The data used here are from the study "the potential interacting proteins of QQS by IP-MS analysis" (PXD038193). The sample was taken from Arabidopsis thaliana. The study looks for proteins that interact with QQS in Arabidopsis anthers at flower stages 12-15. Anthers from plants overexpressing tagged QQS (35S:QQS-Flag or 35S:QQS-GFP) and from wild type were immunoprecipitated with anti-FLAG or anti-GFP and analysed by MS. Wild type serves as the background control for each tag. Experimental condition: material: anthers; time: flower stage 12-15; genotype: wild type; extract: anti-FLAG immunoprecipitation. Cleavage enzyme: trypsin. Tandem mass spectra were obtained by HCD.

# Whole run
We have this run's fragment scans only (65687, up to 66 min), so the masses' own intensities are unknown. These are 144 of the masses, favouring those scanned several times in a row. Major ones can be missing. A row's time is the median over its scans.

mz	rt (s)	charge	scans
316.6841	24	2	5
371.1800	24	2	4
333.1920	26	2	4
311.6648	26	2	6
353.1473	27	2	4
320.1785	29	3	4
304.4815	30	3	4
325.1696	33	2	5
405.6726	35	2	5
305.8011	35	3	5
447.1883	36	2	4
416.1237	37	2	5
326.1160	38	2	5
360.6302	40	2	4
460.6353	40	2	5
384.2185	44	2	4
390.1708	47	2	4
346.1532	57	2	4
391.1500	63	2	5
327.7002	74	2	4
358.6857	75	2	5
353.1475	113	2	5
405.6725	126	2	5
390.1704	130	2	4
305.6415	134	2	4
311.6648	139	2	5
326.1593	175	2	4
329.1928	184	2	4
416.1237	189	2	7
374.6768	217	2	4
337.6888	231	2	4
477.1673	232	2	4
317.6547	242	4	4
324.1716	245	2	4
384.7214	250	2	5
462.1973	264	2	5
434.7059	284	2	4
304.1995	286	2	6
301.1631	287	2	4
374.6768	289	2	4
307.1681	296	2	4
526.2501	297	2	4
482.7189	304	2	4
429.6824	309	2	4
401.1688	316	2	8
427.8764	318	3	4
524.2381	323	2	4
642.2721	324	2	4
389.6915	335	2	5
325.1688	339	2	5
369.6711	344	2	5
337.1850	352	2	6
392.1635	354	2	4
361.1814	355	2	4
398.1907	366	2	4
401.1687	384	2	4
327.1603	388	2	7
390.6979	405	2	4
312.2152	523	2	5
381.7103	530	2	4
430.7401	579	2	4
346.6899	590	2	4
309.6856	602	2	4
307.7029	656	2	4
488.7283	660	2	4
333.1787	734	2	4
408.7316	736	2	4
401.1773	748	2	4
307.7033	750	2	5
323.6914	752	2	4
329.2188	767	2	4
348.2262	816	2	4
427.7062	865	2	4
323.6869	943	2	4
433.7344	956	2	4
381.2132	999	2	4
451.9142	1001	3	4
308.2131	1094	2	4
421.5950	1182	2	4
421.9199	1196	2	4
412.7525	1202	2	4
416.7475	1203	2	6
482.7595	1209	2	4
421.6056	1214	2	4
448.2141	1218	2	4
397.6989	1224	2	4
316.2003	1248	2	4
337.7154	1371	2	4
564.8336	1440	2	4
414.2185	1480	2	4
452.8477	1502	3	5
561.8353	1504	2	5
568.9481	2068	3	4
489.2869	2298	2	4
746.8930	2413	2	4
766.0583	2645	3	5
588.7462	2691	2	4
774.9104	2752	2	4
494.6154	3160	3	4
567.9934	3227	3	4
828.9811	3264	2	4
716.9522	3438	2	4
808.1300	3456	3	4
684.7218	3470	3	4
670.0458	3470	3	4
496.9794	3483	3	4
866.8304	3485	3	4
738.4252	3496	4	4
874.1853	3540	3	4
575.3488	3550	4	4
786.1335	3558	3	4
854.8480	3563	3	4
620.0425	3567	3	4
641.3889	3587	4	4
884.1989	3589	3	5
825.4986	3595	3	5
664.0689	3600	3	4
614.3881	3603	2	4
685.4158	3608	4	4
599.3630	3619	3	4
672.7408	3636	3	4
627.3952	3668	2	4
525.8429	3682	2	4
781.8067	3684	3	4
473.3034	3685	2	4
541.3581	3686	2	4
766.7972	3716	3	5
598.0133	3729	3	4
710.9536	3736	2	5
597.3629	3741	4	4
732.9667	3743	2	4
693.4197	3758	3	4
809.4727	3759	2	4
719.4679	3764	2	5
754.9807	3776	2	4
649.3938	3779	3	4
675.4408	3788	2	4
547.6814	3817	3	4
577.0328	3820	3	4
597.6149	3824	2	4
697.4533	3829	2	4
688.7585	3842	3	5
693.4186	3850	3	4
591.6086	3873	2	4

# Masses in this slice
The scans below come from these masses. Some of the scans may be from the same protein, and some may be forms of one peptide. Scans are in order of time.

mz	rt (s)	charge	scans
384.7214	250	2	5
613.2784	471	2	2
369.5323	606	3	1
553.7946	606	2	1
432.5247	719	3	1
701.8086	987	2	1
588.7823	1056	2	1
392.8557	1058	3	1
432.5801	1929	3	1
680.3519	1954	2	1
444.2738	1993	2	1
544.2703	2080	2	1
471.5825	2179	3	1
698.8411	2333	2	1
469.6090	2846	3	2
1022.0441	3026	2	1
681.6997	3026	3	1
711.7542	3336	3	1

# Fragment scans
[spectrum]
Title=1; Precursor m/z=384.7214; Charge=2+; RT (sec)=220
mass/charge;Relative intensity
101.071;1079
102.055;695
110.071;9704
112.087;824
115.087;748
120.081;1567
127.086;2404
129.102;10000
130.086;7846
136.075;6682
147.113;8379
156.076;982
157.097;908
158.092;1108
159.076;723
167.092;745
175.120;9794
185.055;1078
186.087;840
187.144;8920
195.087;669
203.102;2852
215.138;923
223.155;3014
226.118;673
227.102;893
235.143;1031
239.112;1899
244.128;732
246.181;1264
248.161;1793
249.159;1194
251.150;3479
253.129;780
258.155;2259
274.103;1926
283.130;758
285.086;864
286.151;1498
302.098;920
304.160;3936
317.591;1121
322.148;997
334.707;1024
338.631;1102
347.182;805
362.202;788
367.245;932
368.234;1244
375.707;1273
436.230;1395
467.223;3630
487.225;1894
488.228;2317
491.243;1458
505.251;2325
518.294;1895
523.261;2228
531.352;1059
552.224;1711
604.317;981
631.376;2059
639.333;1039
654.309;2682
Possible identities:
1. HLNASVK 0.99
Marked peaks: [(129.102, "y(1)-H2O"), (110.071, "H immonium"), (147.113, "y(1)"), (130.086, "y(1)-NH3"), (251.150, "b(2)"), (223.155, "a(2)"), (505.251, "b(5)-H2O"), (523.261, "b(5)"), (631.376, "y(6)"), (518.294, "y(5)"), (436.230, "b(4)"), (246.181, "y(2)"), (604.317, "b(6)-H2O"), (347.182, "b(3)-H2O"), (253.129, "b(5)-H2O++")]

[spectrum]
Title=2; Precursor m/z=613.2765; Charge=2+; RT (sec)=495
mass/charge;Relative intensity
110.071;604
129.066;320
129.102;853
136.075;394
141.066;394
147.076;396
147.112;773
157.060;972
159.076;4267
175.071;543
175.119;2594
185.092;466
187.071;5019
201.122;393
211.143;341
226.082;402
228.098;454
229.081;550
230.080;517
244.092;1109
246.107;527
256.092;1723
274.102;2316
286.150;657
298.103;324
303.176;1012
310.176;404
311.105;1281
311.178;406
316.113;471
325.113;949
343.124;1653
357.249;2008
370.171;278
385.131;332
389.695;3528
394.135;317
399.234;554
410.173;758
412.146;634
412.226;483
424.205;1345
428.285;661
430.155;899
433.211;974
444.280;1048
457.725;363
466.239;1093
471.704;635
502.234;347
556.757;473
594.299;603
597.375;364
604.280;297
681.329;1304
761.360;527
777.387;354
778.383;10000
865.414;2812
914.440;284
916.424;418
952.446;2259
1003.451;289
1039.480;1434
Possible identities:
1. DASSSPSQYQR 0.99
Marked peaks: [(778.383, "y(6)"), (187.071, "b(2)"), (159.076, "a(2)"), (389.695, "y(6)++"), (865.414, "y(7)"), (175.119, "y(1)"), (274.102, "b(3)"), (952.446, "y(8)"), (256.092, "b(3)-H2O"), (343.124, "b(4)-H2O"), (1039.480, "y(9)"), (424.205, "y(7)-H2O++"), (681.329, "y(5)"), (466.239, "y(3)"), (303.176, "y(2)"), (433.211, "y(7)++"), (157.060, "SS-H2O internal"), (430.155, "b(5)-H2O"), (286.150, "y(2)-NH3"), (594.299, "y(4)"), (175.071, "SS internal"), (246.107, "a(3)"), (761.360, "y(6)-NH3"), (185.092, "SP internal"), (147.076, "SS-CO internal"), (136.075, "Y immonium")]

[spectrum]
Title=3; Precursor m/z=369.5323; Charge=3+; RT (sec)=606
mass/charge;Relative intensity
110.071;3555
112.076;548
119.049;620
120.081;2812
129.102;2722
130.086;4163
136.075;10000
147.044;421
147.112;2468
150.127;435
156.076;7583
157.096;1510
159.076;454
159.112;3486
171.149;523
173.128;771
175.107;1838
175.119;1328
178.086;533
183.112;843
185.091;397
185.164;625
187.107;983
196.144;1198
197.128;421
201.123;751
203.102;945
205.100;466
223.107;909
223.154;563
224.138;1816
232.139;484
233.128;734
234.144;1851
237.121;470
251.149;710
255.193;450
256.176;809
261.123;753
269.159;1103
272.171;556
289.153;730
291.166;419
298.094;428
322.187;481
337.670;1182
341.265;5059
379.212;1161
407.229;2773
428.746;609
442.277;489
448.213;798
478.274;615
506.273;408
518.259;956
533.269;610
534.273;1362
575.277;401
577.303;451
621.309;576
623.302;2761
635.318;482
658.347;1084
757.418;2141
Possible identities:
1. YSVVERPEK 0.99
Marked peaks: [(136.075, "Y immonium"), (130.086, "y(1)-NH3"), (129.102, "y(1)-H2O"), (147.112, "y(1)"), (757.418, "y(6)"), (379.212, "y(6)++"), (658.347, "y(5)"), (187.107, "y(3)++"), (223.107, "a(2)"), (428.746, "y(7)++")]

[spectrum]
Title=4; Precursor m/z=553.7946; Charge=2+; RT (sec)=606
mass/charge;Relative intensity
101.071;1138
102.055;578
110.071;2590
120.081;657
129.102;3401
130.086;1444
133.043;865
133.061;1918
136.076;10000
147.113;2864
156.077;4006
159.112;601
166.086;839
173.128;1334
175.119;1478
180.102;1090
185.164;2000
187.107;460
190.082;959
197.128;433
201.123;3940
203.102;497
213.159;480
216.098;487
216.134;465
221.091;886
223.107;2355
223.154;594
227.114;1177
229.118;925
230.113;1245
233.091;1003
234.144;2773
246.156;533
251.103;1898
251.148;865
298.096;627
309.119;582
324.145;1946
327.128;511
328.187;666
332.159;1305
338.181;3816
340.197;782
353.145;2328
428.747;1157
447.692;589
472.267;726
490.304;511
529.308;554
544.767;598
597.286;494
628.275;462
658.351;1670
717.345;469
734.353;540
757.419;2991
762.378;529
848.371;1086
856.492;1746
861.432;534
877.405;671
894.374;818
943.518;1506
Same neutral mass as scan 3, in a different charge state and at about the same time. Shared peaks include scan 3's y(1), y(5), y(6) and y(7)++.
Possible identities:
1. YSVVERPEK 0.99
Marked peaks: [(136.076, "Y immonium"), (129.102, "y(1)-H2O"), (757.419, "y(6)"), (147.113, "y(1)"), (223.107, "a(2)"), (251.103, "b(2)"), (856.492, "y(7)"), (658.351, "y(5)"), (943.518, "y(8)"), (130.086, "y(1)-NH3"), (332.159, "b(3)-H2O"), (428.747, "y(7)++"), (233.091, "b(2)-H2O"), (472.267, "y(8)++"), (328.187, "VVE internal"), (102.055, "E immonium"), (529.308, "y(4)")]

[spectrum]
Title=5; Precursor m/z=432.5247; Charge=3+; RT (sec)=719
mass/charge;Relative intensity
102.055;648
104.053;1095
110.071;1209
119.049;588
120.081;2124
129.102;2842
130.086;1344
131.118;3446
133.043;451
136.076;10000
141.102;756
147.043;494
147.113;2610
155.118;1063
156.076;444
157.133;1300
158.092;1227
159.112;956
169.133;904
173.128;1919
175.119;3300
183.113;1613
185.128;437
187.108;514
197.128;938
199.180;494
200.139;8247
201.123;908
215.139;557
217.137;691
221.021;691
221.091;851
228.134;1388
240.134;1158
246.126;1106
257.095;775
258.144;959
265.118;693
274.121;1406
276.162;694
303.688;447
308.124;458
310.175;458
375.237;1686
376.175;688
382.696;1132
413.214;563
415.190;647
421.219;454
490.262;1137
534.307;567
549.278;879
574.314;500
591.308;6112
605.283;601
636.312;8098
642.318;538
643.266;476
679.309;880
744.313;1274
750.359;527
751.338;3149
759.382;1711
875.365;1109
Possible identities:
1. YGSLMTDDHEK 0.99
Marked peaks: [(136.076, "Y immonium"), (129.102, "y(1)-H2O"), (147.113, "y(1)"), (130.086, "y(1)-NH3"), (744.313, "y(6)"), (110.071, "H immonium"), (875.365, "y(7)"), (104.053, "M immonium"), (258.144, "y(2)-H2O"), (221.091, "b(2)"), (102.055, "E immonium"), (413.214, "y(3)"), (643.266, "y(5)"), (308.124, "b(3)")]

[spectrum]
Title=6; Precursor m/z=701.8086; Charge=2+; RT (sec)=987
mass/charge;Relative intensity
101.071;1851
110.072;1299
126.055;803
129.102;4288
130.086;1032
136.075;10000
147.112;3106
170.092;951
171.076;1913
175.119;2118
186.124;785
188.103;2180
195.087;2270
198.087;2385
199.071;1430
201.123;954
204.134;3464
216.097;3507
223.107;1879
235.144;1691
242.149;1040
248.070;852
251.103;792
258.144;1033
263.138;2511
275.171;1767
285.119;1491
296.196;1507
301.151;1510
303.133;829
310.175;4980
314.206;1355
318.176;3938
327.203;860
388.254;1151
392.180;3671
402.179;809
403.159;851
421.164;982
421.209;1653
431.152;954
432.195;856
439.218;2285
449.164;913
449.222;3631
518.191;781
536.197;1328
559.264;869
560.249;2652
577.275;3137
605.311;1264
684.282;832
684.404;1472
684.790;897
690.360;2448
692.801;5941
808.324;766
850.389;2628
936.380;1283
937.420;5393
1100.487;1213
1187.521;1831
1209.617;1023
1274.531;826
Possible identities:
1. QSSYSC(cam)IQMNGK 0.99
Marked peaks: [(136.075, "Y immonium"), (692.801, "precursor-H2O++"), (937.420, "y(8)"), (129.102, "y(1)-H2O"), (318.176, "y(3)"), (216.097, "b(2)"), (204.134, "y(2)"), (577.275, "y(5)"), (147.112, "y(1)"), (560.249, "y(5)-NH3"), (850.389, "y(7)"), (690.360, "y(6)"), (198.087, "b(2)-H2O"), (188.103, "a(2)"), (223.107, "SY-CO internal"), (101.071, "a(1)"), (1187.521, "y(10)"), (301.151, "y(3)-NH3"), (285.119, "b(3)-H2O"), (199.071, "b(2)-NH3"), (536.197, "b(5)-NH3"), (936.380, "b(8)-H2O"), (1100.487, "y(9)"), (242.149, "IQ internal"), (130.086, "y(1)-NH3"), (449.164, "b(4)-NH3"), (432.195, "y(4)-NH3"), (248.070, "SC(cam) internal"), (402.179, "C(cam)IQ internal"), (251.103, "SY internal"), (186.124, "y(2)-H2O"), (808.324, "b(7)-H2O")]

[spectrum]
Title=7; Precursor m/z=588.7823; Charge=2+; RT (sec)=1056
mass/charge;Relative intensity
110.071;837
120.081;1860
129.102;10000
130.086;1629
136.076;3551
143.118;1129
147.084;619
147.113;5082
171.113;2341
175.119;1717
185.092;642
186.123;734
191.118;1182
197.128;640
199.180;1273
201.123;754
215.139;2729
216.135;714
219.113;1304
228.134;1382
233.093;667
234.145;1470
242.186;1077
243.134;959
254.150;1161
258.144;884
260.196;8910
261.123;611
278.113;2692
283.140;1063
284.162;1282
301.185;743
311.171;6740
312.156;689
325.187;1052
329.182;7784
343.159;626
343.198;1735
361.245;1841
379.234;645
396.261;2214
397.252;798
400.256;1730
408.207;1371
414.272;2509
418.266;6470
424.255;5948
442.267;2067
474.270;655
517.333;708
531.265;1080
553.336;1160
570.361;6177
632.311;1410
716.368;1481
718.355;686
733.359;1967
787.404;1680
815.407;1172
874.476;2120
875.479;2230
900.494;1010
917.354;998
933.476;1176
Possible identities:
1. SGLEDHYDLK 0.90
Marked peaks: [(129.102, "y(1)-H2O"), (260.196, "y(2)"), (147.113, "y(1)"), (136.076, "Y immonium"), (130.086, "y(1)-NH3"), (242.186, "y(2)-H2O"), (917.354, "b(8)"), (258.144, "b(3)"), (110.071, "H immonium")]

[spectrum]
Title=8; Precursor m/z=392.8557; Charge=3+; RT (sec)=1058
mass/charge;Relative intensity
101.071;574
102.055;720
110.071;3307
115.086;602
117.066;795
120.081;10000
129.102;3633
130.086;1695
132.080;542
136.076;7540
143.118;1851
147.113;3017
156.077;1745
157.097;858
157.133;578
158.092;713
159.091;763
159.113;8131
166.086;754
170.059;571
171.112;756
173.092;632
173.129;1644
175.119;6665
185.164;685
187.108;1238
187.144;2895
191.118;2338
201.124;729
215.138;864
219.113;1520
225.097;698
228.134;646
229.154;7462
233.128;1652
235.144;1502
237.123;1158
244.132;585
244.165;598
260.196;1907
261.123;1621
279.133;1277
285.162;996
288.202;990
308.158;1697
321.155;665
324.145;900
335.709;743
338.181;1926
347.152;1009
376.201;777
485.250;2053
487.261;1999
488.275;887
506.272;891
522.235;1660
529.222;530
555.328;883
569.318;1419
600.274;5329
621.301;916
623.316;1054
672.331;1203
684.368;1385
Possible identities:
1. SGLEDHYDLK 0.90
Marked peaks: [(136.076, "Y immonium"), (129.102, "y(1)-H2O"), (110.071, "H immonium"), (147.113, "y(1)"), (338.181, "y(5)++"), (260.196, "y(2)"), (130.086, "y(1)-NH3"), (117.066, "a(2)"), (102.055, "E immonium")]

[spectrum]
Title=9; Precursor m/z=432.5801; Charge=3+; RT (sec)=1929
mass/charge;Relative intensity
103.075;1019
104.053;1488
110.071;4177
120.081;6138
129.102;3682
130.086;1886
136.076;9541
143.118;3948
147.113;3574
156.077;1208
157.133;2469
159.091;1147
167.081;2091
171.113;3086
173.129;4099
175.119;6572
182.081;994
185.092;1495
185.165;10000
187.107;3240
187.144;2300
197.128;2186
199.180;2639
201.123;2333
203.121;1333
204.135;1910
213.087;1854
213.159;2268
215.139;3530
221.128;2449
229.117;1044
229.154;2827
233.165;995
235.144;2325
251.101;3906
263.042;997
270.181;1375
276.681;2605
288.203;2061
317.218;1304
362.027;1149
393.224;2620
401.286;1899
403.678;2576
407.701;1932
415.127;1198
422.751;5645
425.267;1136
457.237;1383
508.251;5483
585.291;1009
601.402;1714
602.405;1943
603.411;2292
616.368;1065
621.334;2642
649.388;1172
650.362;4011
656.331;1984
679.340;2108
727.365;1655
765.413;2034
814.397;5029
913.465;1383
Possible identities:
1. VLGLVSAAC(cam)HIR 0.99
Marked peaks: [(185.165, "a(2)"), (175.119, "y(1)"), (814.397, "y(7)"), (110.071, "H immonium"), (213.159, "b(2)"), (288.203, "y(2)"), (656.331, "y(5)"), (407.701, "y(7)++"), (727.365, "y(6)"), (457.237, "y(8)++"), (913.465, "y(8)"), (270.181, "b(3)"), (585.291, "y(4)")]

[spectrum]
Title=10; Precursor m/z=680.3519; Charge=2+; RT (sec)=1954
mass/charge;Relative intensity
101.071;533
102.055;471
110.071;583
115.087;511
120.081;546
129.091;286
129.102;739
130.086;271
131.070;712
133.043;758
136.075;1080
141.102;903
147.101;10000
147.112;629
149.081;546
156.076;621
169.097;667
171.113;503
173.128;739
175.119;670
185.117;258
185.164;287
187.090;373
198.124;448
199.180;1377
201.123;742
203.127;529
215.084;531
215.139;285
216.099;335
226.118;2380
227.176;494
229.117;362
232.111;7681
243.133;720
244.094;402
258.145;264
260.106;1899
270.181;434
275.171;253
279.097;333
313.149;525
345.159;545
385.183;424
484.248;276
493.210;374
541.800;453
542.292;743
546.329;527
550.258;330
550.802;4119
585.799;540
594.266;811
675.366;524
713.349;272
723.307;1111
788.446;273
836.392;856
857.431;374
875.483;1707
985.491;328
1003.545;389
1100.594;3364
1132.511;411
Possible identities:
1. C(cam)VPQSIESALQK 0.99
Marked peaks: [(232.111, "a(2)"), (550.802, "y(10)++"), (1100.594, "y(10)"), (260.106, "b(2)"), (875.483, "y(8)"), (133.043, "a(1)"), (542.292, "y(10)-NH3++"), (129.102, "y(1)-H2O"), (147.112, "y(1)"), (101.071, "Q immonium"), (546.329, "y(5)"), (313.149, "PQS internal"), (675.366, "y(6)"), (102.055, "E immonium"), (541.800, "y(10)-H2O++"), (1003.545, "y(9)"), (788.446, "y(7)"), (130.086, "y(1)-NH3"), (258.145, "y(2)-NH3"), (275.171, "y(2)")]

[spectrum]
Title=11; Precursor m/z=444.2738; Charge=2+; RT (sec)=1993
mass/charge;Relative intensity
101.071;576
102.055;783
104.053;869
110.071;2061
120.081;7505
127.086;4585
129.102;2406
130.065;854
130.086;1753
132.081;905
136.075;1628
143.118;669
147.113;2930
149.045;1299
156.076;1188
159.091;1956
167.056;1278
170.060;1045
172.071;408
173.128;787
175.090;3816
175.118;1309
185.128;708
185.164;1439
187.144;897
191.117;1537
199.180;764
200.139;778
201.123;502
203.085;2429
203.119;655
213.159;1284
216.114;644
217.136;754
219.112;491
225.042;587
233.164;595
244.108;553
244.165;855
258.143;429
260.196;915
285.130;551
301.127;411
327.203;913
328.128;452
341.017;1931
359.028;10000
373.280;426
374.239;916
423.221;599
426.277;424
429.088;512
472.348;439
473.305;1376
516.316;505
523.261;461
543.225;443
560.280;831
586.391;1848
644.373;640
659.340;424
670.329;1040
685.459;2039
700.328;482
Possible identities:
1. AMVLVNLK 0.99
Marked peaks: [(175.090, "a(2)"), (147.113, "y(1)"), (203.085, "b(2)"), (129.102, "y(1)-H2O"), (685.459, "y(6)"), (586.391, "y(5)"), (130.086, "y(1)-NH3"), (473.305, "y(4)"), (374.239, "y(3)"), (260.196, "y(2)"), (327.203, "LVN internal"), (104.053, "M immonium")]

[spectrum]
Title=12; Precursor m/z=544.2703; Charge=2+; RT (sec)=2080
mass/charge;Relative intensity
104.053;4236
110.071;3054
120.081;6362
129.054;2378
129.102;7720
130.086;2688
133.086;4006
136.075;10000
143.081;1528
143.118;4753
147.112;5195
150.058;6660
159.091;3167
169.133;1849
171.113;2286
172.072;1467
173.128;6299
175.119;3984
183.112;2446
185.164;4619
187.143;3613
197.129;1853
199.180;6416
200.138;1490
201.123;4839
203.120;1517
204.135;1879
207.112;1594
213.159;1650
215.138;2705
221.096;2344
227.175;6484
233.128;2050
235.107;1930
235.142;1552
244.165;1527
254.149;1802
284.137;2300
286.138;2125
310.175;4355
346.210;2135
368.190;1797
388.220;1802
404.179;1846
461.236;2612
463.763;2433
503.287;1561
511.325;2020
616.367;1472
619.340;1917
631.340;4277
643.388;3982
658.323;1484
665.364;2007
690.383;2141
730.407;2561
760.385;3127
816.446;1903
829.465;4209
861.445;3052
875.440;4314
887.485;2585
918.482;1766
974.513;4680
Possible identities:
1. TIHEALMAAM 0.50
Marked peaks: [(150.058, "y(1)"), (104.053, "M immonium"), (187.143, "a(2)"), (110.071, "H immonium"), (215.138, "b(2)"), (221.096, "y(2)"), (665.364, "b(6)"), (197.129, "b(2)-H2O")]

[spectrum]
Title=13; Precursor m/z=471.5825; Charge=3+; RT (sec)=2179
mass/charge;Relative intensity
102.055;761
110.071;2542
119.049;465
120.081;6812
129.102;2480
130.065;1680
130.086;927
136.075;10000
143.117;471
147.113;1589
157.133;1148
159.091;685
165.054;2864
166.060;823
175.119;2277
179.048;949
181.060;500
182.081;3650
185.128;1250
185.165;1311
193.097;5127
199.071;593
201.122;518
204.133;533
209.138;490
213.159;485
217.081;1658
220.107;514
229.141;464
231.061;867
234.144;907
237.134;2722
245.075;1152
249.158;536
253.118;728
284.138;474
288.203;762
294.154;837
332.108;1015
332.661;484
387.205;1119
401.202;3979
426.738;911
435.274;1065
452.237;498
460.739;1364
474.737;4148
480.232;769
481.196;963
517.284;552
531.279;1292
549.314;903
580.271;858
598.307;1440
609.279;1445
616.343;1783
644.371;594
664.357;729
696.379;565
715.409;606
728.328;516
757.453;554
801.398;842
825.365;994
Possible identities:
1. IAAHEAAHFLVAY 0.99
Marked peaks: [(136.075, "Y immonium"), (120.081, "F immonium"), (474.737, "b(9)++"), (401.202, "b(8)++"), (182.081, "y(1)"), (110.071, "H immonium"), (185.165, "LV-CO internal"), (531.279, "b(10)++"), (185.128, "b(2)"), (157.133, "a(2)"), (801.398, "b(8)"), (102.055, "E immonium"), (253.118, "y(2)"), (213.159, "LV internal")]

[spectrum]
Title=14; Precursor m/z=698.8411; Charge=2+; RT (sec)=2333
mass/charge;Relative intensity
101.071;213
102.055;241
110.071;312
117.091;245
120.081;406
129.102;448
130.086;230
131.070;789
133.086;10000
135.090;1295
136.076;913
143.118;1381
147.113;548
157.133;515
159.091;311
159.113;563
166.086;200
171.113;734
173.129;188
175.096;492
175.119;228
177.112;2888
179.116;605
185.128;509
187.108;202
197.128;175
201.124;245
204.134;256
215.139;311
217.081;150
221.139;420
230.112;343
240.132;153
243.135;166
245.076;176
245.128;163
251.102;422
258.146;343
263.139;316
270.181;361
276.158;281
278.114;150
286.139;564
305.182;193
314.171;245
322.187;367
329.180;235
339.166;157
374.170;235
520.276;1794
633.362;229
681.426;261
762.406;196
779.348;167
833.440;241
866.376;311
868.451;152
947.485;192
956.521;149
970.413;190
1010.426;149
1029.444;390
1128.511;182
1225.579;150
Possible identities:
1. GIDYNAEIPFEK selected as M+1 0.90
Marked peaks: [(520.276, "y(4)"), (143.118, "a(2)"), (136.076, "Y immonium"), (171.113, "b(2)"), (286.139, "b(3)"), (147.113, "y(1)"), (129.102, "y(1)-H2O"), (120.081, "F immonium"), (258.146, "a(3)"), (276.158, "y(2)"), (314.171, "AEI internal"), (102.055, "E immonium"), (833.440, "y(7)"), (374.170, "PFE internal"), (130.086, "y(1)-NH3"), (633.362, "y(5)"), (762.406, "y(6)"), (947.485, "y(8)"), (1225.579, "y(10)")]

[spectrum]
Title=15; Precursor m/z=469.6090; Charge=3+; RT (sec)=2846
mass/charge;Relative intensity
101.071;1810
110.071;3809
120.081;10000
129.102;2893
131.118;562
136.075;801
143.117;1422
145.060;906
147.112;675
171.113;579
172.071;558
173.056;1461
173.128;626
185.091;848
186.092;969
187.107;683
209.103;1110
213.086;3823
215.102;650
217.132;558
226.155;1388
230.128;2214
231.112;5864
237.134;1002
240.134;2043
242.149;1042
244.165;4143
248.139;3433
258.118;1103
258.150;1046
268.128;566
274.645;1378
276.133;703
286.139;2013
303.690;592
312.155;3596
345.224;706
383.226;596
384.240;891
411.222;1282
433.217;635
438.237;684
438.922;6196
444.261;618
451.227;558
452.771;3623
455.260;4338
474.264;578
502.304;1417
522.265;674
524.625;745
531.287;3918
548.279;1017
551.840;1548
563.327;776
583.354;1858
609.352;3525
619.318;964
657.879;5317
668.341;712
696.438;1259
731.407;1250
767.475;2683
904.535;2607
Possible identities:
1. QHLALLSLGEIGR 0.90
Marked peaks: [(531.287, "y(5)"), (110.071, "H immonium"), (101.071, "a(1)"), (731.407, "y(7)"), (563.327, "b(5)"), (345.224, "y(3)"), (433.217, "b(4)-NH3"), (474.264, "y(4)")]
Further peaks fit a co-eluting peptide: DGIQFPDVVHALKPNPK, 4+, precursor 469.51. Ions: y(1) 147.112, b(2) 173.056, y(2) 244.165, b(3) 286.139, y(4) 455.260, y(5) 583.354, y(6) 696.438, y(7) 767.475, y(8) 904.535

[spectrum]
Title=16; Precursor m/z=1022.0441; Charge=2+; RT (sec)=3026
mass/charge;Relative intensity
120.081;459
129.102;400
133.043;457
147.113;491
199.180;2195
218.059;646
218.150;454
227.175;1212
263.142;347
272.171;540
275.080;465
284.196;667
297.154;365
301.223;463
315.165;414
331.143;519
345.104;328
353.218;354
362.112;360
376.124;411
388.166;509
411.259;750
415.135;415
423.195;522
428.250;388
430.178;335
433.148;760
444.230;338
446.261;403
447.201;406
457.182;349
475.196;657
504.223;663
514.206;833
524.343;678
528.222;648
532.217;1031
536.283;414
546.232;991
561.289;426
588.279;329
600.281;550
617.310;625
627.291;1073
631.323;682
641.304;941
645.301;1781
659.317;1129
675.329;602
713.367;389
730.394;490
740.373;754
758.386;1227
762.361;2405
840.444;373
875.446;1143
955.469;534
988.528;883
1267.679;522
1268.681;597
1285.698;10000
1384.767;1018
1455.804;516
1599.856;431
Possible identities:
1. LIGC(cam)GSAVPSLLISNDDLAK 0.99
Marked peaks: [(1285.698, "y(12)"), (762.361, "y(7)"), (199.180, "a(2)"), (758.386, "b(8)"), (227.175, "b(2)"), (875.446, "y(8)"), (659.317, "b(7)"), (1384.767, "y(13)"), (641.304, "b(7)-H2O"), (988.528, "y(9)"), (740.373, "b(8)-H2O"), (411.259, "PSLL internal"), (631.323, "a(7)"), (524.343, "PSLLI internal"), (284.196, "b(3)"), (218.059, "GC(cam) internal"), (675.329, "y(6)"), (1268.681, "y(12)-NH3"), (1267.679, "y(12)-H2O"), (331.143, "IGC(cam) internal"), (1455.804, "y(14)"), (388.166, "IGC(cam)G internal"), (147.113, "y(1)"), (730.394, "a(8)"), (275.080, "GC(cam)G internal"), (133.043, "C(cam) immonium"), (218.150, "y(2)"), (1599.856, "y(16)"), (561.289, "y(5)"), (315.165, "ISN internal"), (446.261, "y(4)"), (129.102, "y(1)-H2O"), (428.250, "y(4)-H2O"), (297.154, "ISN-H2O internal"), (362.112, "GC(cam)GS internal"), (444.230, "b(4)"), (588.279, "b(6)"), (345.104, "NDD internal")]

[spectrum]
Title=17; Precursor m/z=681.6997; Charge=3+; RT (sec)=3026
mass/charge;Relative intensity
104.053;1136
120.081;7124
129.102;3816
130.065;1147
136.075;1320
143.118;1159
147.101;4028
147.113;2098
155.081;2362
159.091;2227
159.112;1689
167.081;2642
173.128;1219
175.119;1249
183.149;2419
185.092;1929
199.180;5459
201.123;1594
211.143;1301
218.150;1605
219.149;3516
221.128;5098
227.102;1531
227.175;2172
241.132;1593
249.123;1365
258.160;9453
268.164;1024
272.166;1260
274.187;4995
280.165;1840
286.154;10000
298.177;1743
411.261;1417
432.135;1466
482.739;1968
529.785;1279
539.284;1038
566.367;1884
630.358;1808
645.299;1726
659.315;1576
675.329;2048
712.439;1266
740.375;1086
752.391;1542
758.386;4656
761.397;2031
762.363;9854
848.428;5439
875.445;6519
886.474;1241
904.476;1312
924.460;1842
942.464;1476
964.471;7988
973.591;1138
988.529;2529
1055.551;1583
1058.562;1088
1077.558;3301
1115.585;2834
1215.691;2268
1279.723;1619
Same neutral mass as scan 16, at another charge and at about the same time. The peaks in common include that scan's b(7), b(8), y(1), y(2), y(6), y(7), y(8) and y(9).
Possible identities:
1. LIGC(cam)GSAVPSLLISNDDLAK 0.99
Marked peaks: [(762.363, "y(7)"), (875.445, "y(8)"), (199.180, "a(2)"), (758.386, "b(8)"), (129.102, "y(1)-H2O"), (988.529, "y(9)"), (227.175, "b(2)"), (147.113, "y(1)"), (675.329, "y(6)"), (924.460, "b(10)-H2O"), (280.165, "PSL-H2O internal"), (298.177, "PSL internal"), (218.150, "y(2)"), (201.123, "y(2)-NH3"), (1055.551, "b(11)"), (659.315, "b(7)"), (942.464, "b(10)"), (432.135, "SNDD internal"), (411.261, "PSLL internal"), (740.375, "b(8)-H2O"), (268.164, "AVP internal")]

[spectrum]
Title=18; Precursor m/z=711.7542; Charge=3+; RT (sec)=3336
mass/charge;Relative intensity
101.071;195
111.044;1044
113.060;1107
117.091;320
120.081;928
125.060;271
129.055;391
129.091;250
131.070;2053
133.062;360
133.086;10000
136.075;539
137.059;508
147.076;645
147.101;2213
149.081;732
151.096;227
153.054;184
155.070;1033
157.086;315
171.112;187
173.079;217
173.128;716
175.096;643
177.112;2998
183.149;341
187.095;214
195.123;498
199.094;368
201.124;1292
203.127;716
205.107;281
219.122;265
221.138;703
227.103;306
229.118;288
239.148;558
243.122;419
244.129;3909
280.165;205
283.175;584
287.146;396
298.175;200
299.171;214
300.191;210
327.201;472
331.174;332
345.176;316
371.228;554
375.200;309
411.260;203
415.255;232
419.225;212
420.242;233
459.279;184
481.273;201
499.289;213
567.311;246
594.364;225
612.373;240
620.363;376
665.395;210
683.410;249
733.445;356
Possible identities:
1. TVVAQIAPTLAPSILVTLTPQ 0.90
Marked peaks: [(244.129, "y(2)"), (201.124, "b(2)"), (173.128, "a(2)"), (147.076, "y(1)"), (371.228, "b(4)"), (345.176, "y(3)"), (227.103, "y(2)-NH3"), (683.410, "b(7)"), (567.311, "PTLAPS internal"), (612.373, "b(6)"), (415.255, "VTLT internal"), (594.364, "b(6)-H2O"), (299.171, "VAQ internal"), (499.289, "b(5)"), (300.191, "b(3)"), (665.395, "b(7)-H2O"), (280.165, "PSI-H2O internal"), (411.260, "PSIL internal"), (481.273, "b(5)-H2O"), (298.175, "PSI internal"), (101.071, "Q immonium")]

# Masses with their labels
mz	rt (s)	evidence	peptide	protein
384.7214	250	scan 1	HLNASVK	At1g62640
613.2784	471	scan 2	DASSSPSQYQR	At1g62640
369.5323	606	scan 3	YSVVERPEK	CAND1
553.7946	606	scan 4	YSVVERPEK	CAND1
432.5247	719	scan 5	YGSLMTDDHEK	CAND1
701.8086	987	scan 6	QSSYSC(cam)IQMNGK	At1g62640
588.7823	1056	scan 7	SGLEDHYDLK	CAND1
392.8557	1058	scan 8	SGLEDHYDLK	CAND1
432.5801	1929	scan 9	VLGLVSAAC(cam)HIR	At1g62640
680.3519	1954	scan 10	C(cam)VPQSIESALQK	At1g62640
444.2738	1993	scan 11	AMVLVNLK	ISPG
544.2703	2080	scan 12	TIHEALMAAM (only a guess)	hypothetical protein (A0A5S9X0A3), if the peptide is right
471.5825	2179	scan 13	IAAHEAAHFLVAY	hypothetical protein (A0A5S9X0A3)
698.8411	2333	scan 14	GIDYNAEIPFEK selected as M+1	-
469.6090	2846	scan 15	QHLALLSLGEIGR	CAND1
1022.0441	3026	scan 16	LIGC(cam)GSAVPSLLISNDDLAK	At1g62640
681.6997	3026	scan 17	LIGC(cam)GSAVPSLLISNDDLAK	At1g62640
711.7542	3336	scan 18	TVVAQIAPTLAPSILVTLTPQ	CAND1

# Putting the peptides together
- Scans 1, 2, 6, 9, 10, 16 and 17: 6 peptides of Beta-ketoacyl-[acyl-carrier-protein] synthase III, chloroplastic (At1g62640, P49243). These scans cover residues 52-62, 72-91, 183-194, 257-263, 285-296 and 305-316 of its 404 residues.
- Scans 3, 4, 5, 7, 8, 15 and 18: 5 peptides of Cullin-associated NEDD8-dissociated protein 1 (CAND1, Q8L5Y6). These scans cover residues 112-132, 161-171, 832-844, 991-999 and 1112-1121 of its 1219 residues.